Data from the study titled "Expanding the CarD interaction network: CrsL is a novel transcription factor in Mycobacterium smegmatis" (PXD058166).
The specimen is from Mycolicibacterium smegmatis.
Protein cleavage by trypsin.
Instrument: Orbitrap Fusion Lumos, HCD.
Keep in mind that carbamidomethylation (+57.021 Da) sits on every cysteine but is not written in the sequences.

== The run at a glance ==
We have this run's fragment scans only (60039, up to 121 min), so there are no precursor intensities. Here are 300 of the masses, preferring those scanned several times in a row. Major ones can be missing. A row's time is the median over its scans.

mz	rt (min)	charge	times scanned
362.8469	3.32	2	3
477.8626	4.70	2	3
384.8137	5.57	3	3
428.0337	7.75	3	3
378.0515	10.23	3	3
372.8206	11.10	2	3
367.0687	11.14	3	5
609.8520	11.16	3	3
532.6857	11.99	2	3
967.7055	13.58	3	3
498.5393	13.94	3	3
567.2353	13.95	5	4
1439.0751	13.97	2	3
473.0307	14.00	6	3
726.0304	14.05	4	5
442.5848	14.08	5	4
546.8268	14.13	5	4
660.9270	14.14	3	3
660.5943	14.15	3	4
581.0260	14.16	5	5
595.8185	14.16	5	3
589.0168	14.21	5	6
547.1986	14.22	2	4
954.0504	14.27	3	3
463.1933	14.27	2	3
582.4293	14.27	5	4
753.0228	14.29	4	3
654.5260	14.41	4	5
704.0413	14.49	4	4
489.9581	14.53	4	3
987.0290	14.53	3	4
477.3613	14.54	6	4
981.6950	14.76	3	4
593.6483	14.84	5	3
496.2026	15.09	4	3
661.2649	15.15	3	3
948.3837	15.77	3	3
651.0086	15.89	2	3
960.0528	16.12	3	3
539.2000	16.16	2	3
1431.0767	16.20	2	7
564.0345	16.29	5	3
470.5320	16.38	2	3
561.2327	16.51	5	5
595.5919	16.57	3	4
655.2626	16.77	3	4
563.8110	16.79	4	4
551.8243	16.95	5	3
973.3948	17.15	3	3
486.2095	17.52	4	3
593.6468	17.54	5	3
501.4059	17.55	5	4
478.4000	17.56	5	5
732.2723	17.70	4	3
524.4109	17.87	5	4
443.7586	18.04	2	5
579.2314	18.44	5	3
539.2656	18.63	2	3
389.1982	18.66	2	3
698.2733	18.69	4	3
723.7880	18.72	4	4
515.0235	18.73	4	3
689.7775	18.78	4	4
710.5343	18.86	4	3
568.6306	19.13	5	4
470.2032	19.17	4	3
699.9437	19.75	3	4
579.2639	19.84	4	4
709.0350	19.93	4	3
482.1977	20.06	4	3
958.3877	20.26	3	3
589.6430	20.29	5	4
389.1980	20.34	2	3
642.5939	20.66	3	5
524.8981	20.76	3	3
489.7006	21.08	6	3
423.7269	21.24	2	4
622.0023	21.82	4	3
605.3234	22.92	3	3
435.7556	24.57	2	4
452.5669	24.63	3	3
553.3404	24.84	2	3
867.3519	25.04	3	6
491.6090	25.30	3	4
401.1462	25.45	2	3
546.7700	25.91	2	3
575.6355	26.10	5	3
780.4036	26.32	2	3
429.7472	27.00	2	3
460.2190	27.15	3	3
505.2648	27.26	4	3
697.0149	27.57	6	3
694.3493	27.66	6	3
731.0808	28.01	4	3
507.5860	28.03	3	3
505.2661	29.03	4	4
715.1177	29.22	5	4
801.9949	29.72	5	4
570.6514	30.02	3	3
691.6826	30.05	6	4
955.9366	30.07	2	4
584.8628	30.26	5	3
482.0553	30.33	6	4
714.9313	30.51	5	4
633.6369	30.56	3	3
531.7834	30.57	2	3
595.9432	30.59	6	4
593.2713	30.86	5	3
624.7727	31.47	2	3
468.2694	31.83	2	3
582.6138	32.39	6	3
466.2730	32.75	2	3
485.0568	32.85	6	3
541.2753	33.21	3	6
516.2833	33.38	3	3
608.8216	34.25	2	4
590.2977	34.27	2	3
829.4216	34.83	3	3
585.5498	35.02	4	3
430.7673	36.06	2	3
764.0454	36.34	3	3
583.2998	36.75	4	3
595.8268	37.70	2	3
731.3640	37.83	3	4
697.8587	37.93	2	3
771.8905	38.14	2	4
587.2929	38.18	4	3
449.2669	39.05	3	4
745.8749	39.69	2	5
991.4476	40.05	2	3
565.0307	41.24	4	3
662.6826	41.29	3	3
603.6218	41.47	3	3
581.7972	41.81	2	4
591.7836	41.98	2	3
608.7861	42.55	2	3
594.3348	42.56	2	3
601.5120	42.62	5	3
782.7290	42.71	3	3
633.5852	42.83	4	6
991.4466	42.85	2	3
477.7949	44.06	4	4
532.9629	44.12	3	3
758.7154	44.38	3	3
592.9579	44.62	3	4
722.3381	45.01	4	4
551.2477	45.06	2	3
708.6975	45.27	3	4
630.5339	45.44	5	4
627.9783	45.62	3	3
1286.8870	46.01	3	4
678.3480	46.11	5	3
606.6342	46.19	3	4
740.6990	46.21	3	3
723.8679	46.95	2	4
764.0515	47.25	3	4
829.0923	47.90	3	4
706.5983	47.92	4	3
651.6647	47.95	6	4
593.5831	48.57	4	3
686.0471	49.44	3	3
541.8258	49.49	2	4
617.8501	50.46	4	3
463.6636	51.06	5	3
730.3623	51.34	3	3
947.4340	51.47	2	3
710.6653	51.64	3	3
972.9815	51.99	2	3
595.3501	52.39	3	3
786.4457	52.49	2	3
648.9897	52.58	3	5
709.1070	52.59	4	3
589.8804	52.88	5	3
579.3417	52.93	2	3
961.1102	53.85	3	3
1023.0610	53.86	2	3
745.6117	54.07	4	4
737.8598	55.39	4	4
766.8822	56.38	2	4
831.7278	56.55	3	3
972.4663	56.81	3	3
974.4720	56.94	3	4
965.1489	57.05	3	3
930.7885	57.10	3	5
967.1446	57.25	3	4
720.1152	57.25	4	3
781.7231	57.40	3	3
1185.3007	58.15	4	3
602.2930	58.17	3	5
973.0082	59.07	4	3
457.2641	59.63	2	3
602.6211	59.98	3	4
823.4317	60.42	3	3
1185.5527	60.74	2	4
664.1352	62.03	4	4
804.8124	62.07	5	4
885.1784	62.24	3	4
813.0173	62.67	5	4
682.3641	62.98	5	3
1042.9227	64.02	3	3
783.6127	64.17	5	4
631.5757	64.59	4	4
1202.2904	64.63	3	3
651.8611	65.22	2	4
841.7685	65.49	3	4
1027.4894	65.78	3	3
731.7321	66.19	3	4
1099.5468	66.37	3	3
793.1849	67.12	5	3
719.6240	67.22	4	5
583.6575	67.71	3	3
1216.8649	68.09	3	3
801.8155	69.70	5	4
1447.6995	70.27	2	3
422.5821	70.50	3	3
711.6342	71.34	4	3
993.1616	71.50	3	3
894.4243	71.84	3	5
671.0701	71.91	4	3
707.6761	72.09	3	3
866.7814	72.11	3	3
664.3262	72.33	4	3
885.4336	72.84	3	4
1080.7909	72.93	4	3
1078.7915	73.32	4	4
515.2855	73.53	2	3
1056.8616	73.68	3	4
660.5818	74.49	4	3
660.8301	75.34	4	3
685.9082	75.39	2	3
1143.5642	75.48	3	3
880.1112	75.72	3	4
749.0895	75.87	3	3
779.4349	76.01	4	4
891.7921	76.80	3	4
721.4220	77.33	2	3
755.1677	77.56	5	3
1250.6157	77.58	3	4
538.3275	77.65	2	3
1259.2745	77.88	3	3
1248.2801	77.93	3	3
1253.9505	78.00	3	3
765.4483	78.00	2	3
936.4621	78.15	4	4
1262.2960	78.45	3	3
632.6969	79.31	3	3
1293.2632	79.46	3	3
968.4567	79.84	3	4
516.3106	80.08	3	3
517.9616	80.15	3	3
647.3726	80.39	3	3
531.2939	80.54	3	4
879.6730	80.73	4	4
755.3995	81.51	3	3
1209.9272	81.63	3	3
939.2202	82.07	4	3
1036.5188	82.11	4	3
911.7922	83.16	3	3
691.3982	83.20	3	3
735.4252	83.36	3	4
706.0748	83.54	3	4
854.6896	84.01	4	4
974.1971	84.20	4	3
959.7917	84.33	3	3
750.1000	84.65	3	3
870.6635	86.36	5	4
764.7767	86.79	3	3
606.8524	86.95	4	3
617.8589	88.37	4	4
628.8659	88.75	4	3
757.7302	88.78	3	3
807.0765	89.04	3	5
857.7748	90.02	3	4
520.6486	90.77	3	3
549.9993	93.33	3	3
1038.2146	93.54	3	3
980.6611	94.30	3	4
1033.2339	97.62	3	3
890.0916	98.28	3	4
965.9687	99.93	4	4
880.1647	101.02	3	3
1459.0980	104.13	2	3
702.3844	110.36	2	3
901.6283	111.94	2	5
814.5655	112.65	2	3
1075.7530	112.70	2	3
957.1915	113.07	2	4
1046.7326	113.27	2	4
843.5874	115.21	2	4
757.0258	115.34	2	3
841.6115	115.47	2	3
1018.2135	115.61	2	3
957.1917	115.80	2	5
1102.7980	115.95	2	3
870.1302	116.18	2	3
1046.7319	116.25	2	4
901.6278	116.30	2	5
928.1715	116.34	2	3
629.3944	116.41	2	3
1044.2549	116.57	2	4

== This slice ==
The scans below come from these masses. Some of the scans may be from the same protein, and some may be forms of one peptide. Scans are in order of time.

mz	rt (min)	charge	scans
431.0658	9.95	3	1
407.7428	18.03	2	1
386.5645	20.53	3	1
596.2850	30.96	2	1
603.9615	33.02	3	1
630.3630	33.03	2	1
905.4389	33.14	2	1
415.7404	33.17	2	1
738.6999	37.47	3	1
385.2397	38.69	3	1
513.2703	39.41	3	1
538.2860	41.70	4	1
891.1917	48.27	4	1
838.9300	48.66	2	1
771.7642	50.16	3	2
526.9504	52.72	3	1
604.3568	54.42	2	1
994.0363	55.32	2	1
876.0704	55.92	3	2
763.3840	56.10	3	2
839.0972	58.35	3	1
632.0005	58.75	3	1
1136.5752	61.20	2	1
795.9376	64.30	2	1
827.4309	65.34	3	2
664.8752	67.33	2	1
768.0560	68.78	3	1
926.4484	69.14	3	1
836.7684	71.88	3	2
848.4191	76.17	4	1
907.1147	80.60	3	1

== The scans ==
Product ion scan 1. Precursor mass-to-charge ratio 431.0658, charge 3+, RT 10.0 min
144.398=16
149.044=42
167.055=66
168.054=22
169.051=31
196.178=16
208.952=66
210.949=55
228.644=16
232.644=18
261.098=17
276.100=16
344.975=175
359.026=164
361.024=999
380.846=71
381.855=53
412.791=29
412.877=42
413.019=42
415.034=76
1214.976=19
Peptide call: no peptide assigned

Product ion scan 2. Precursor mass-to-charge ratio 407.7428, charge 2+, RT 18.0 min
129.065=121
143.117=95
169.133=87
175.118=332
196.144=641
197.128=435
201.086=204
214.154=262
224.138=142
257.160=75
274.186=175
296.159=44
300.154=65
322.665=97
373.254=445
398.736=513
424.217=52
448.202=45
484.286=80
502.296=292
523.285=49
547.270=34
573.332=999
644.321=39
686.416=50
Peptide call: QIAEVVR
Confidence: 0.99
Protein: Uridylate kinase (pyrH, A0QVD9)
Fragment ions:
y1 175.118
int. AE 201.086
a2 214.154
b2-18 224.138
y2-17 257.160
y2 274.186
b3-17 296.159
int. AEV 300.154
y3 373.254
precursor-18^2 398.736
b4-18 424.217
y4-18 484.286
y4 502.296
b5-18 523.285
y5 573.332
y6 686.416

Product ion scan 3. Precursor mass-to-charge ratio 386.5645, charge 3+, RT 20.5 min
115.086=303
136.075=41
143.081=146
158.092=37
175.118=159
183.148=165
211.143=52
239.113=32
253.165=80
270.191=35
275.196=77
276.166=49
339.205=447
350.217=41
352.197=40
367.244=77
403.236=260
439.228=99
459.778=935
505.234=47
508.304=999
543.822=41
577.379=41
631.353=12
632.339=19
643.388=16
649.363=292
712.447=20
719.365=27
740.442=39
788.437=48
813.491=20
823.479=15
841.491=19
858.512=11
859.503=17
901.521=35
Peptide call: AAPIRPLYTR
Confidence: 0.99
Protein: Uridylate kinase (pyrH, A0QVD9)
Fragment ions:
a2 115.086
Y immonium 136.075
b2 143.081
y1-17 158.092
y1 175.118
int. PI-28 183.148
int. PI 211.143
int. IR 270.191
y2 276.166
y8^3 339.205
int. PIR 367.244
y6^2 403.236
y3 439.228
y7^2 459.778
y8^2 508.304
y9^2 543.822
int. PIRPL 577.379
y5-18 631.353
y5-17 632.339
y5 649.363
int. PIRPLY 740.442
y6-17 788.437
y7-17 901.521

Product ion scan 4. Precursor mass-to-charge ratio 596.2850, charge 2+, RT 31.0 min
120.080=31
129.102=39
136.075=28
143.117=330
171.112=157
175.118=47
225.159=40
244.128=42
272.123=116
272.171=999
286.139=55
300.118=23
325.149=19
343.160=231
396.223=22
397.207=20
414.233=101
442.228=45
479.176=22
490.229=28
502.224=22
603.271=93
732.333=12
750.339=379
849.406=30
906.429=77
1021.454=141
Peptide call: AVDGVFTDDPR
Confidence: 0.99
Protein: Uridylate kinase (pyrH, A0QVD9)
Fragment ions:
F immonium 120.080
a2 143.117
b2 171.112
y1 175.118
int. VDG 272.123
y2 272.171
b3 286.139
b4-18 325.149
b4 343.160
a5 414.233
b5 442.228
int. FTDD 479.176
y4 502.224
y5 603.271
y6-18 732.333
y6 750.339
y7 849.406
y8 906.429
y9 1021.454

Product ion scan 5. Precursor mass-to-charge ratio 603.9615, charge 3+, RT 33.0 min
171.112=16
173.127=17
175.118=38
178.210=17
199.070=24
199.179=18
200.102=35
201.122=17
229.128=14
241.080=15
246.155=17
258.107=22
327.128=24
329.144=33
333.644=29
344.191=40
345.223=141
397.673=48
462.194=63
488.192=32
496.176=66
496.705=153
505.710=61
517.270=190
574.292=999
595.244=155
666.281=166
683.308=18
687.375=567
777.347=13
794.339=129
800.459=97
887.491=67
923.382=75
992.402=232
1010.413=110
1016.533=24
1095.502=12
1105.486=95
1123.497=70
Peptide call: DDHGAVAQESLIGGDVAR
Confidence: 0.99
Protein: Cytochrome bc1 complex cytochrome c subunit (qcrC, I7FPH1)
Fragment ions:
int. AV 171.112
int. SL-28 173.127
y1 175.118
int. AQ 200.102
int. SL 201.122
y2-17 229.128
y2 246.155
int. QE 258.107
int. AQE 329.144
b7^2 333.644
y7^2 344.191
y3 345.223
b8^2 397.673
b9^2 462.194
b5 496.176
b10-18^2 496.705
b10^2 505.710
y5 517.270
y6 574.292
b6 595.244
b7 666.281
y7 687.375
b8 794.339
y8 800.459
y9 887.491
b9 923.382
b10-18 992.402
b10 1010.413
y10 1016.533
a11 1095.502
b11-18 1105.486
b11 1123.497

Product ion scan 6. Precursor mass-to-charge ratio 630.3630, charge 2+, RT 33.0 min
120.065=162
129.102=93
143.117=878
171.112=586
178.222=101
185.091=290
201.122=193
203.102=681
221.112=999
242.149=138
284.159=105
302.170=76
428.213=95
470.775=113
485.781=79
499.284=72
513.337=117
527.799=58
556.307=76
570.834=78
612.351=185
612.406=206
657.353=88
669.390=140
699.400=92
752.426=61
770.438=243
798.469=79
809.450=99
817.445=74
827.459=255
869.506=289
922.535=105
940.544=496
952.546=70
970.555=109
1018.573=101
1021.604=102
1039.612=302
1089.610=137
Peptide call: AVAGEKIGTLVTT
Confidence: 0.95
Protein: Uridylate kinase (pyrH, A0QVD9)
Fragment ions:
y1 120.065
a2 143.117
b2 171.112
int. VT 201.122
y2-18 203.102
y2 221.112
b3 242.149
y3-18 302.170
b5 428.213
b10^2 470.775
b6 556.307
b12^2 570.834
b7 669.390
b9-18 809.450
b9 827.459
b10-18 922.535
b10 940.544
y10 1018.573
b11-18 1021.604
b11 1039.612
y11 1089.610

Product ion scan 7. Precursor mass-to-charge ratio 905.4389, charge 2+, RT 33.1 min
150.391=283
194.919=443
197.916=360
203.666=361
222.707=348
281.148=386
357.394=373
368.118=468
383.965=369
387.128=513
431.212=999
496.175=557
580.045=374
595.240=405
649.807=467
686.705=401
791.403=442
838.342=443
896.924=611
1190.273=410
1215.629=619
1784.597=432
Peptide call: DDHGAVAQESLIGGDVAR
Confidence: 0.60
Protein: Cytochrome bc1 complex cytochrome c subunit (qcrC, I7FPH1), if the peptide is right
Fragment ions:
b3 368.118
b5 496.175
b6 595.240
precursor-17^2 896.924
y12 1215.629

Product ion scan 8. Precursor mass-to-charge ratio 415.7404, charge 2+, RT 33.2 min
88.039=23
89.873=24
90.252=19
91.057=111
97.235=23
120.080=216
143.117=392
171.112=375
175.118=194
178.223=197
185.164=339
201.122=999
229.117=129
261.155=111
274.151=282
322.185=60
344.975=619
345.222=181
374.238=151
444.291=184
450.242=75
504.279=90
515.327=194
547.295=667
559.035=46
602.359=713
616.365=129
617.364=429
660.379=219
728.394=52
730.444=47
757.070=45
Peptide call: DLSAVGIR
Confidence: 0.95
Protein: Short-chain dehydrogenase/reductase SDR (MSMEI_0209, I7F4Z3)
Fragment ions:
a1 88.039
y1 175.118
a2 201.122
b2 229.117
y3 345.222
y4 444.291
y5 515.327
y6 602.359

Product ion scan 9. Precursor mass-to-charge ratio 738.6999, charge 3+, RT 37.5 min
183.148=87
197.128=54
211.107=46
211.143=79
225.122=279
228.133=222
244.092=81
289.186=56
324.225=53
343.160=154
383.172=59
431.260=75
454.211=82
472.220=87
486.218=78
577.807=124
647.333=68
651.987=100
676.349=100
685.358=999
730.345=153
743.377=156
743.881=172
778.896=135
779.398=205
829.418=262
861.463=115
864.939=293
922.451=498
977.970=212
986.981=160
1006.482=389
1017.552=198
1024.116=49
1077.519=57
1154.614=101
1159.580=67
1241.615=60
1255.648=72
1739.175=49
Peptide call: (ac)-TVQDATATETHGVTLTDAAAAK
Confidence: 0.99
Protein: HesB/YadR/YfhF family protein (MSMEG_4272, A0R061)
Fragment ions:
b2-18 225.122
int. VQ 228.133
int. QD 244.092
y3 289.186
int. VQD 343.160
y5 431.260
b4 486.218
y12^2 577.807
y7 647.333
y15^2 743.377
y15^2 iso1 743.881
y16^2 778.896
y16^2 iso1 779.398
y17^2 829.418
y9 861.463
y18^2 864.939
y19^2 922.451
y20-17^2 977.970
y11 1017.552
y12 1154.614
y13 1255.648

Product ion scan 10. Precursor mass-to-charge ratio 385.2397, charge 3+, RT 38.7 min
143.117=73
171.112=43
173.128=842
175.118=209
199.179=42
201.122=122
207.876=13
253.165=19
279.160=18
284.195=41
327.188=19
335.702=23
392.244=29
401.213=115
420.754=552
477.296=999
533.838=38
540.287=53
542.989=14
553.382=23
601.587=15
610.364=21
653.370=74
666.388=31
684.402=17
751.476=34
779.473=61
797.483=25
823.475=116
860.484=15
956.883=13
Peptide call: SLIGLLRPER
Confidence: 0.99
Protein: ABC transporter, ATP-binding protein (MSMEG_1366, A0QS64)
Fragment ions:
int. IG-28 143.117
int. IG 171.112
a2 173.128
y1 175.118
b2 201.122
y4^2 279.160
int. LIG 284.195
y5-17^2 327.188
y5^2 335.702
y6^2 392.244
y3 401.213
y7^2 420.754
y8^2 477.296
y9^2 533.838
y4-17 540.287
y5-17 653.370
y7-17 823.475

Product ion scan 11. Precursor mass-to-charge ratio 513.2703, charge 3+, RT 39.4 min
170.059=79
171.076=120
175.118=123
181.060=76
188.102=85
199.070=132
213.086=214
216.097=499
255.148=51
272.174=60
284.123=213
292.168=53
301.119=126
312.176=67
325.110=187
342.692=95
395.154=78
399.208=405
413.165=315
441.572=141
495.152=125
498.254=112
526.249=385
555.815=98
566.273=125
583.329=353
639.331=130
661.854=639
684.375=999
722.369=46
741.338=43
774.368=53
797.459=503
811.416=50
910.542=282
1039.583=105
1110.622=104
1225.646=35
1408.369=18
Peptide call: TNPDAELITAISHR
Confidence: 0.99
Protein: Uridylate kinase (pyrH, A0QVD9)
Fragment ions:
y1 175.118
a2 188.102
b2-17 199.070
int. PD 213.086
b2 216.097
int. PDA 284.123
y5^2 292.168
y2 312.176
y6^2 342.692
y3 399.208
int. PDAE 413.165
y12^3 441.572
int. PDAEL 526.249
y10^2 555.815
y5 583.329
int. PDAELI 639.331
y12^2 661.854
y6 684.375
b7 741.338
y7 797.459
y8 910.542
y9 1039.583
y10 1110.622
y11 1225.646

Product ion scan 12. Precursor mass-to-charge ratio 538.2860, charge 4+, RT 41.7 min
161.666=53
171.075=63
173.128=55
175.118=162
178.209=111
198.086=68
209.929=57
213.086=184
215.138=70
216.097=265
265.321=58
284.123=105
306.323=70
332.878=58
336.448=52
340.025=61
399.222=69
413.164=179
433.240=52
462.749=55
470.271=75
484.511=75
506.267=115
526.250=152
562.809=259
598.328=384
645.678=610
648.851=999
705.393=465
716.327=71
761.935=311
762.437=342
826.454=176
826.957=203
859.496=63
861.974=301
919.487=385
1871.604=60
Relative to scan 11, the neutral mass is about 612.33 Da heavier. Recurring here: scan 11's b2 and y1. Moved by the same mass, divided by the ion's charge: that scan's y5^2 to 598.328 (y10^2 here), y6^2 to 648.851 (y11^2 here), y10^2 to 861.974 (y15^2 here), y12^3 to 645.678 (y17^3 here).
Peptide call: TNPDAELITAISHREVIDR
Confidence: 0.99
Protein: Uridylate kinase (pyrH, A0QVD9)
Fragment ions:
y1 175.118
b2-18 198.086
int. PD 213.086
int. IT 215.138
b2 216.097
int. PDA 284.123
y10^3 399.222
int. PDAE 413.164
y7^2 462.749
y17^4 484.511
y8^2 506.267
int. PDAEL 526.250
y9^2 562.809
y10^2 598.328
y17^3 645.678
y11^2 648.851
y12^2 705.393
y13^2 761.935
y13^2 iso1 762.437
y14^2 826.454
y14^2 iso1 826.957
y15^2 861.974
y16^2 919.487

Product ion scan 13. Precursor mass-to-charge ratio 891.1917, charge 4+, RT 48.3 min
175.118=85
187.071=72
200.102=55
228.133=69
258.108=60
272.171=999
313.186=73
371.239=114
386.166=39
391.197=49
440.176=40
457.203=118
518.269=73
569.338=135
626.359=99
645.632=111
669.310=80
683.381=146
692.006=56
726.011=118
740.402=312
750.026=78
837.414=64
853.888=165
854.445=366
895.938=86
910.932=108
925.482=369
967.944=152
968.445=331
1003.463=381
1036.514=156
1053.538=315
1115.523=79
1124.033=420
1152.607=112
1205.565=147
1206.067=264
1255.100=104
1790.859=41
Peptide call: GEAQAPSKPPHFDESQIDALGAYVQANGGGPTVPR
Confidence: 0.99
Protein: Cytochrome bc1 complex cytochrome c subunit (qcrC, I7FPH1)
Fragment ions:
y1 175.118
b2 187.071
int. AQ 200.102
y4-17^2 228.133
b3 258.108
y2 272.171
int. PSK 313.186
y3 371.239
b4 386.166
int. YVQ 391.197
b5-17 440.176
b5 457.203
y11-18^2 518.269
y5 569.338
y6 626.359
b18^3 645.632
b19^3 669.310
y7 683.381
b21^3 726.011
y8 740.402
y9-17 837.414
b16^2 853.888
y9 854.445
y10 925.482
b18^2 967.944
b18^2 iso1 968.445
b19^2 1003.463
y11-17 1036.514
y11 1053.538
b22-17^2 1115.523
b22^2 1124.033
y12 1152.607
b23^2 1205.565
b23^2 iso1 1206.067
b24^2 1255.100

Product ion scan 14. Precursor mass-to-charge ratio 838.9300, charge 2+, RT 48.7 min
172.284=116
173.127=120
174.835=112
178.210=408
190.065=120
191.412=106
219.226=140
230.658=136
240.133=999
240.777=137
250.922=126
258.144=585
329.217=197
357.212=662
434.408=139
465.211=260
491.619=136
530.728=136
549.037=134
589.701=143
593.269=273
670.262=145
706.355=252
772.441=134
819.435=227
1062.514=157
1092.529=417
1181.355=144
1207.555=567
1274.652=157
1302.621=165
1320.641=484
Peptide call: GSIVIDGTDILQCSAK
Confidence: 0.99
Protein: ABC transporter, ATP-binding protein (MSMEG_1366, A0QS64)
Fragment ions:
b3-18 240.133
b3 258.144
a4 329.217
b4 357.212
y4 465.211
y5 593.269
y6 706.355
y7 819.435
y10 1092.529
y11 1207.555
y12-18 1302.621
y12 1320.641

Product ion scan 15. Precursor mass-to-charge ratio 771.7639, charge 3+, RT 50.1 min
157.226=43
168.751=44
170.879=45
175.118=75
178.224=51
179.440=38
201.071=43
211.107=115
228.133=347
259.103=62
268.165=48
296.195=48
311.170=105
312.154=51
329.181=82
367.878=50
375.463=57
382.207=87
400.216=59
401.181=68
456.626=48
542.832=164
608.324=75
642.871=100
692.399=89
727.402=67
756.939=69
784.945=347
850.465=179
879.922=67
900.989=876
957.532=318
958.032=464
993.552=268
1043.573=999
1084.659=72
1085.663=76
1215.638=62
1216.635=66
Peptide call: VQTAITMGQVAEPYIPLRAVR
Confidence: 0.99
Protein: Uridylate kinase (pyrH, A0QVD9)
Fragment ions:
y1 175.118
b2-17 211.107
b2 228.133
b3-18 311.170
b3-17 312.154
b3 329.181
b4-18 382.207
b4 400.216
y9^2 542.832
y11^2 642.871
y12^2 692.399
y14^2 784.945
y15^2 850.465
y16^2 900.989
y17^2 957.532
y17^2 iso1 958.032
y19^2 1043.573
y9 1084.659
y9 iso1 1085.663

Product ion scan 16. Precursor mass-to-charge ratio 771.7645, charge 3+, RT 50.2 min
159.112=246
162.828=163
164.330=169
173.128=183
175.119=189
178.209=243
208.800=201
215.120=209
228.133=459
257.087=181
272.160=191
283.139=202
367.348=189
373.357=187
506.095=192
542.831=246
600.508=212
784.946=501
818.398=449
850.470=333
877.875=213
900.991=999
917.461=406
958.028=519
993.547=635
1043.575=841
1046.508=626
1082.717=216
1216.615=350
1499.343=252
Same precursor as scan 15 and at about the same time. Recurring here: scan 15's b2, y1, y9^2, y14^2, y15^2, y16^2 and y19^2.
Peptide call: VQTAITMGQVAEPYIPLRAVR
Confidence: 0.90
Protein: Uridylate kinase (pyrH, A0QVD9)
Fragment ions:
y1 175.119
b2 228.133
y9^2 542.831
y14^2 784.946
y15^2 850.470
y16^2 900.991
y19^2 1043.575
Another precursor seems to contribute: LITGIEVVDEATQR [z=2] - y7 818.398, y8 917.461, y9 1046.508, y11 1216.615

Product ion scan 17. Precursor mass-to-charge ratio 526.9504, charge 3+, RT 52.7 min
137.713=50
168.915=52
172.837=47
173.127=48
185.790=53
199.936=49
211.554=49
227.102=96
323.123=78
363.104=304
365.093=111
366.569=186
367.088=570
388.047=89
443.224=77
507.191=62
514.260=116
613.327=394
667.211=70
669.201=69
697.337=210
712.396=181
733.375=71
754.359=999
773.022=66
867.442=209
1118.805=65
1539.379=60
Peptide call: SGAQVAVVIGGGNFFR
Confidence: 0.90
Protein: Uridylate kinase (pyrH, A0QVD9)
Fragment ions:
b5 443.224
b6 514.260
b7 613.327
y6 697.337
b8 712.396
y7 754.359
y8 867.442

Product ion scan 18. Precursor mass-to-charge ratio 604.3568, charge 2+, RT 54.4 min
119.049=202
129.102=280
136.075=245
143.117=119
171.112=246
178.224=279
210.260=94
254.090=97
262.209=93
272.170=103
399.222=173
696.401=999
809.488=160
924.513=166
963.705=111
Peptide call: VALDLPVDLPR
Confidence: 0.99
Protein: Taurine import ATP-binding protein TauB (MSMEG_0116, A0QNP3)
Fragment ions:
a2 143.117
b2 171.112
y2 272.170
b4 399.222
y6 696.401
y7 809.488
y8 924.513

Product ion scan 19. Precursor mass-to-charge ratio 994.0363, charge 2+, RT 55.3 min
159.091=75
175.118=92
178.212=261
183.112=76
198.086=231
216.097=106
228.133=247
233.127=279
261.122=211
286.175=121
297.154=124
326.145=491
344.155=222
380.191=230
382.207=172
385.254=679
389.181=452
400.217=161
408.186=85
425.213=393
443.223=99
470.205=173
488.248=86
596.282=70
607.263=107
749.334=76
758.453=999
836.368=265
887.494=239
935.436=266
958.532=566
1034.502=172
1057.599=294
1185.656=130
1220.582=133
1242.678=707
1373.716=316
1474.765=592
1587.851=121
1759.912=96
Compared with scan 15, the neutral mass is about 326.21 Da lighter. Recurring here: that scan's b2, b4 and y1. Shifted by that mass: scan 15's y9 to 758.453 (y6 here).
Peptide call: VQTAITMGQVAEPYIPLR
Confidence: 0.99
Protein: Uridylate kinase (pyrH, A0QVD9)
Fragment ions:
y1 175.118
b2 228.133
int. PY-28 233.127
int. PY 261.122
int. TAI 286.175
b4-18 382.207
y3 385.254
b4 400.217
y6 758.453
y7 887.494
y8 958.532
y9 1057.599
y10 1185.656
y11 1242.678
y12 1373.716
y13 1474.765
y14 1587.851

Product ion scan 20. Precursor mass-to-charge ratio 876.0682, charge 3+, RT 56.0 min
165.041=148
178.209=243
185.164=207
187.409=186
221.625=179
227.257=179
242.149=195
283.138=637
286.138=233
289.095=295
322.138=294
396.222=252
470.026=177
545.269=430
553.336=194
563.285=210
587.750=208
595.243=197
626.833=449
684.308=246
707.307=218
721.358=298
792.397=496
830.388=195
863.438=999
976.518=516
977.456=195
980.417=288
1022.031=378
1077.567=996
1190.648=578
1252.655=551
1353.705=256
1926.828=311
Peptide call: not identified

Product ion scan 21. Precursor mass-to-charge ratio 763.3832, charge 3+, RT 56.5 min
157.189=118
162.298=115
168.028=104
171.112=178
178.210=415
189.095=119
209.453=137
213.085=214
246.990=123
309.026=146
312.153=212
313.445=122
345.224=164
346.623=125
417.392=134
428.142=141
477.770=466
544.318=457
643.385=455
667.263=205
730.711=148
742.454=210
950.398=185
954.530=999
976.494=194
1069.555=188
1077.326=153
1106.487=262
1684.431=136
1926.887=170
Peptide call: LGGEM(ox)FGGGQVGLDPDVVAQVAR
Confidence: 0.90
Protein: Uridylate kinase (pyrH, A0QVD9)
Fragment ions:
b2 171.112
int. DP 213.085
int. PDV 312.153
y3 345.224
y9^2 477.770
y5 544.318
y6 643.385
y7 742.454
b10 950.398
y9 954.530
y10 1069.555
b12 1106.487
b20-17 1926.887

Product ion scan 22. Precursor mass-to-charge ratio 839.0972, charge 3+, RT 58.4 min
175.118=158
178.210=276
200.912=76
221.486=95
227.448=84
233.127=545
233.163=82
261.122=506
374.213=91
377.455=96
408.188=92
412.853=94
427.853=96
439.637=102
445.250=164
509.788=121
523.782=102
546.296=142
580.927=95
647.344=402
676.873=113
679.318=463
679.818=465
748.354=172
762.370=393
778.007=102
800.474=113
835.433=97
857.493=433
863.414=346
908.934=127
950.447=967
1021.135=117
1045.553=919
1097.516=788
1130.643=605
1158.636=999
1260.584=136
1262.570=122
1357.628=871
Peptide call: GRVVIFGAGMGLPYFSTDTTAAQR
Confidence: 0.99
Protein: Uridylate kinase (pyrH, A0QVD9)
Fragment ions:
y1 175.118
int. PY-28 233.127
int. PY 261.122
y3 374.213
int. PYF 408.188
y4 445.250
y5 546.296
y6 647.344
y12^2 679.318
y12^2 iso1 679.818
y7 762.370
b8 800.474
b9 857.493
y8 863.414
y9 950.447
b11 1045.553
y10 1097.516
a12 1130.643
b12 1158.636
y11 1260.584
y12 1357.628

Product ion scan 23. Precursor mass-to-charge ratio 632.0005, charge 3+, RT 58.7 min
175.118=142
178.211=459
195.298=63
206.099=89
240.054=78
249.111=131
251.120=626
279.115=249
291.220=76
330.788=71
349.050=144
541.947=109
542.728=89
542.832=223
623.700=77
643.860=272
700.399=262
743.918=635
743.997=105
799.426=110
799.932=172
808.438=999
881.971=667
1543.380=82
Peptide call: MFESLSDRLTGALQGLR
Confidence: 0.90
Protein: Signal recognition particle protein (ffh, A0QV32)
Fragment ions:
y1 175.118
a2 251.120
b2 279.115
y10^2 542.832
y12^2 643.860
y13^2 700.399
y14^2 743.918
y15-18^2 799.426
y15-17^2 799.932
y15^2 808.438
y16^2 881.971

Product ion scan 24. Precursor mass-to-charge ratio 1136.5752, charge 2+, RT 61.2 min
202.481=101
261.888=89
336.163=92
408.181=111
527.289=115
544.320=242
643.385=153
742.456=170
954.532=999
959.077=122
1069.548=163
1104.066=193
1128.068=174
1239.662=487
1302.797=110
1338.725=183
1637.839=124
Relative to scan 21, this peptide measures about 15.99 Da lighter. The peaks in common include that scan's y5, y6, y7, y9 and y10.
Peptide call: LGGEMFGGGQVGLDPDVVAQVAR
Confidence: 0.90
Protein: Uridylate kinase (pyrH, A0QVD9)
Fragment ions:
y5-17 527.289
y5 544.320
y6 643.385
y7 742.456
y9 954.532
y10 1069.548
precursor-17^2 1128.068
y12 1239.662
y13 1338.725
y17 1637.839

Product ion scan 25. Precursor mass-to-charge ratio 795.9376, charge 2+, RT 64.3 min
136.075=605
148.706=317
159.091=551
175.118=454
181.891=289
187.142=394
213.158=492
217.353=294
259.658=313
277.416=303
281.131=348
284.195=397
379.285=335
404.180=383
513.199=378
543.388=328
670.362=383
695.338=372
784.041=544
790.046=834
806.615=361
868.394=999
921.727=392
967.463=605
Peptide call: VLAINLVGTFDCIR
Confidence: 0.90
Protein: Short-chain dehydrogenase/reductase SDR (MSMEI_0209, I7F4Z3)
Fragment ions:
y1 175.118
b2 213.158
b3 284.195
y7 868.394
y8 967.463

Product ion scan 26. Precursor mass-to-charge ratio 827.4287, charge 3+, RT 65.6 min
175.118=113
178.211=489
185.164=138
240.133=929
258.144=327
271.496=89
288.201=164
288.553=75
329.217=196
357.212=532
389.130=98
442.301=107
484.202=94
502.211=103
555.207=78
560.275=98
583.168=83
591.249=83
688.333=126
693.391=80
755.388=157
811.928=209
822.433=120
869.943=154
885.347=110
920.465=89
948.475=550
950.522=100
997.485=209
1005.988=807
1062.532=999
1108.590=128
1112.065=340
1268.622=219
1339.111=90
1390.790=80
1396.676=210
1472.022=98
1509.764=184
Relative to scan 14, this peptide measures about 803.42 Da heavier. Recurring here: that scan's b3 and b4. Moved by the same mass: scan 14's y4 to 1268.622 (y10 here), y5 to 1396.676 (y11 here), y6 to 1509.764 (y12 here).
Peptide call: GSIVIDGTDILQCSAKELYEIR
Confidence: 0.99
Protein: ABC transporter, ATP-binding protein (MSMEG_1366, A0QS64)
Fragment ions:
y1 175.118
b3-18 240.133
b3 258.144
y2 288.201
a4 329.217
b4 357.212
int. DGTD 389.130
y5 693.391
y12^2 755.388
y13^2 811.928
y6 822.433
y16^2 948.475
y7 950.522
y17^2 1005.988
y18^2 1062.532
y9 1108.590
y19^2 1112.065
y10 1268.622
y11 1396.676
y12 1509.764

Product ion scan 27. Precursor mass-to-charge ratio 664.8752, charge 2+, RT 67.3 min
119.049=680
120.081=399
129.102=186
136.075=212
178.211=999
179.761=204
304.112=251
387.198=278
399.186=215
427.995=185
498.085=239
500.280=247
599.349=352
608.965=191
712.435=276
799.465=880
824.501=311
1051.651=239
Peptide call: TDSLLSLVLPDR
Confidence: 0.99
Protein: 4-phosphopantetheinyl transferase (MSMEI_2585, I7FJX6)
Fragment ions:
b3 304.112
y3 387.198
b4-18 399.186
y4 500.280
y5 599.349
y6 712.435
y7 799.465

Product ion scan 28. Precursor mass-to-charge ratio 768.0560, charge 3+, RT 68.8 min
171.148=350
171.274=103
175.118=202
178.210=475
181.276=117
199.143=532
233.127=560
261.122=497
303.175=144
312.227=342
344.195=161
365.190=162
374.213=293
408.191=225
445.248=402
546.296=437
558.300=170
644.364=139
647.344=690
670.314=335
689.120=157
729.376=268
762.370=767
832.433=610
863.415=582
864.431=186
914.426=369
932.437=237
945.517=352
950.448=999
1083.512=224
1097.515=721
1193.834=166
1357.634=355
Relative to scan 22, this peptide measures about 213.12 Da lighter. Shared peaks include scan 22's y4, y5, y6, y7, y8, y9, y10 and y12. Moved by the same mass: that scan's b11 to 832.433 (b9 here), b12 to 945.517 (b10 here).
Peptide call: VVIFGAGMGLPYFSTDTTAAQR
Confidence: 0.99
Protein: Uridylate kinase (pyrH, A0QVD9)
Fragment ions:
a2 171.148
y1 175.118
b2 199.143
int. PY-28 233.127
int. PY 261.122
y2 303.175
b3 312.227
y3 374.213
int. PYF 408.191
y4 445.248
y5 546.296
y6 647.344
y12-18^2 670.314
y7 762.370
b9 832.433
y8 863.415
y9-18 932.437
b10 945.517
y9 950.448
y10 1097.515
y12 1357.634

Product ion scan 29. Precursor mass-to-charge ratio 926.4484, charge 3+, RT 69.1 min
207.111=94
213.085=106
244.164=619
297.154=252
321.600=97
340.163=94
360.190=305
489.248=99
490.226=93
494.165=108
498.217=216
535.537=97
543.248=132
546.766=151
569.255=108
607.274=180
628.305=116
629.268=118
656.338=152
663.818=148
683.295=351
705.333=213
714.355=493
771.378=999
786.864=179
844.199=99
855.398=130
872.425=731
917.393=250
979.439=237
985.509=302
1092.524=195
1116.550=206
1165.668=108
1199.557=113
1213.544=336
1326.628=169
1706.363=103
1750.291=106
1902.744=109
Peptide call: YAPDLGDANPAQIYTAMLTGPQNMPK
Confidence: 0.90
Protein: Cytochrome bc1 complex cytochrome c subunit (qcrC, I7FPH1)
Fragment ions:
a2 207.111
int. PD 213.085
y2 244.164
int. PAQ 297.154
int. PQN 340.163
y4 489.248
int. PDLGD 498.217
int. PDLGDA 569.255
y6 714.355
y7 771.378
y8-17 855.398
y8 872.425
b9 917.393
y9 985.509
y10 1116.550
b12 1213.544
b13 1326.628

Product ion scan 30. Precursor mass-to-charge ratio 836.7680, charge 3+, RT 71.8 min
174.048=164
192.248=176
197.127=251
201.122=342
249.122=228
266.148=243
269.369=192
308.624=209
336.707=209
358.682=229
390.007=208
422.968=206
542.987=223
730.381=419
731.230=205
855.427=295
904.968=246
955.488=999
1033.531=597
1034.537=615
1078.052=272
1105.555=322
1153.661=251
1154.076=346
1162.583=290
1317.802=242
Peptide call: IANGSGVTVSEVNQLVDRFFEAR
Confidence: 0.90
Protein: Signal recognition particle protein (ffh, A0QV32)
Fragment ions:
y14^2 855.427
y15^2 904.968
y16^2 955.488
y18^2 1033.531
y20^2 1105.555
y21-17^2 1154.076
y21^2 1162.583

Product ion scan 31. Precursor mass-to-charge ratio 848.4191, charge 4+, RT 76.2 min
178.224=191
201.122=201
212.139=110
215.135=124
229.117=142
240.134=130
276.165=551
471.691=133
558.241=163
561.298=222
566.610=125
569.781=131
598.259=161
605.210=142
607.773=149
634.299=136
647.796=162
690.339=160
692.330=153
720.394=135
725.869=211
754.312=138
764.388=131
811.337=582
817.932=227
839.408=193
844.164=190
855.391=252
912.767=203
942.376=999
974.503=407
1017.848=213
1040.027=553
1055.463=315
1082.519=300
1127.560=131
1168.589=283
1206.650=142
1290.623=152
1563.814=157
Peptide call: TRSDYMGMLGTVMNSLALQDFLQKEGIDTR
Confidence: 0.90
Protein: Uridylate kinase (pyrH, A0QVD9)
Fragment ions:
int. TV 201.122
int. ID 229.117
y2 276.165
b8^2 471.691
y5 561.298
b11-18^2 598.259
b12-18^2 647.796
y6 690.339
b6 754.312
b7 811.337
precursor-17^4 844.164
b8 942.376
y17^2 974.503
y18^2 1040.027
b9 1055.463
y21^2 1168.589
y10 1206.650

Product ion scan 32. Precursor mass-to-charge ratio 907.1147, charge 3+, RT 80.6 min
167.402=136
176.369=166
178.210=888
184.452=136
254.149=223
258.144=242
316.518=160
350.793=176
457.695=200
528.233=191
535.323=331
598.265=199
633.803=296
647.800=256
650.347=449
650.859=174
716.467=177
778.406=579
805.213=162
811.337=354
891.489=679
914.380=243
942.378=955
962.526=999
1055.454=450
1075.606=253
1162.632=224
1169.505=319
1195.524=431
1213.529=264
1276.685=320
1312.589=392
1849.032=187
Relative to scan 31, the neutral mass is about 671.33 Da lighter. Shared peaks include that scan's b7, b8 and b9. Shifted by that mass: scan 31's y10 to 535.323 (y4 here).
Peptide call: TRSDYMGMLGTVMNSLALQDFLQK
Confidence: 0.99
Protein: Uridylate kinase (pyrH, A0QVD9)
Fragment ions:
y2-17 258.144
b9^2 528.233
y4 535.323
b11-18^2 598.265
b12-18^2 647.800
y5 650.347
y6 778.406
b7 811.337
y7 891.489
a8 914.380
b8 942.378
y8 962.526
b9 1055.454
y9 1075.606
y10 1162.632
b11-18 1195.524
b11 1213.529
y11 1276.685
b12 1312.589

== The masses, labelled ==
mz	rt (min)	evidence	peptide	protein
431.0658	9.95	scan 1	unlabelled	-
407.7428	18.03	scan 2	QIAEVVR	pyrH
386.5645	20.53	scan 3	AAPIRPLYTR	pyrH
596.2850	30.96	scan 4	AVDGVFTDDPR	pyrH
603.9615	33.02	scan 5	DDHGAVAQESLIGGDVAR	qcrC
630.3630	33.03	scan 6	AVAGEKIGTLVTT	pyrH
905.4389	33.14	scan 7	DDHGAVAQESLIGGDVAR (uncertain)	qcrC, if the peptide is right
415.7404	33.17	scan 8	DLSAVGIR	Short-chain dehydrogenase/reductase SDR (I7F4Z3)
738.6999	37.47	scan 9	(ac)-TVQDATATETHGVTLTDAAAAK	HesB/YadR/YfhF family protein (A0R061)
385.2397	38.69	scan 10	SLIGLLRPER	ABC transporter, ATP-binding protein (A0QS64)
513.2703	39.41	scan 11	TNPDAELITAISHR	pyrH
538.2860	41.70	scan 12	TNPDAELITAISHREVIDR	pyrH
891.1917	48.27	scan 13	GEAQAPSKPPHFDESQIDALGAYVQANGGGPTVPR	qcrC
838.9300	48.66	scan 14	GSIVIDGTDILQCSAK	ABC transporter, ATP-binding protein (A0QS64)
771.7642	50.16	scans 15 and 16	VQTAITMGQVAEPYIPLRAVR	pyrH
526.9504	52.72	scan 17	SGAQVAVVIGGGNFFR	pyrH
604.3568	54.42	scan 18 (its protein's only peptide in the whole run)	VALDLPVDLPR	Taurine import ATP-binding protein TauB (A0QNP3) (rests on one peptide)
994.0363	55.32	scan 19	VQTAITMGQVAEPYIPLR	pyrH
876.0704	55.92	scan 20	unlabelled	-
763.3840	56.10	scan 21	LGGEM(ox)FGGGQVGLDPDVVAQVAR	pyrH
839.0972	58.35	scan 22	GRVVIFGAGMGLPYFSTDTTAAQR	pyrH
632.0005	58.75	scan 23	MFESLSDRLTGALQGLR	ffh
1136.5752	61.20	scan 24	LGGEMFGGGQVGLDPDVVAQVAR	pyrH
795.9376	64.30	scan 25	VLAINLVGTFDCIR	Short-chain dehydrogenase/reductase SDR (I7F4Z3)
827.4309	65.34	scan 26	GSIVIDGTDILQCSAKELYEIR	ABC transporter, ATP-binding protein (A0QS64)
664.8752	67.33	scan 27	TDSLLSLVLPDR	4-phosphopantetheinyl transferase (I7FJX6)
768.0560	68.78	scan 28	VVIFGAGMGLPYFSTDTTAAQR	pyrH
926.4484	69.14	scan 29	YAPDLGDANPAQIYTAMLTGPQNMPK	qcrC
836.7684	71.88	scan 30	IANGSGVTVSEVNQLVDRFFEAR	ffh
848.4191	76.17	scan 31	TRSDYMGMLGTVMNSLALQDFLQKEGIDTR	pyrH
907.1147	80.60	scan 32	TRSDYMGMLGTVMNSLALQDFLQK	pyrH

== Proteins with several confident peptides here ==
- Scans 2, 3, 4, 6, 11, 12, 15, 16, 17, 19, 21, 22, 24, 28, 31 and 32: 14 peptides of Uridylate kinase (pyrH, A0QVD9). These scans cover residues 10-19, 24-69, 81-131, 136-159, 173-202 and 236-248 of its 248 residues.
- Scans 5, 13 and 29: 3 peptides of Cytochrome bc1 complex cytochrome c subunit (qcrC, I7FPH1). These scans cover residues 127-179 and 206-231 of its 294 residues. Scan 7 may belong here too.
- Scans 8 and 25: 2 peptides of Short-chain dehydrogenase/reductase SDR (MSMEI_0209, I7F4Z3). These scans cover residues 111-124 and 179-186 of its 258 residues.
- Scans 10, 14 and 26: 3 peptides of ABC transporter, ATP-binding protein (MSMEG_1366, A0QS64). These scans cover residues 49-80 of its 360 residues.
- Scans 23 and 30: 2 peptides of Signal recognition particle protein (ffh, A0QV32). These scans cover residues 1-17 and 412-434 of its 522 residues.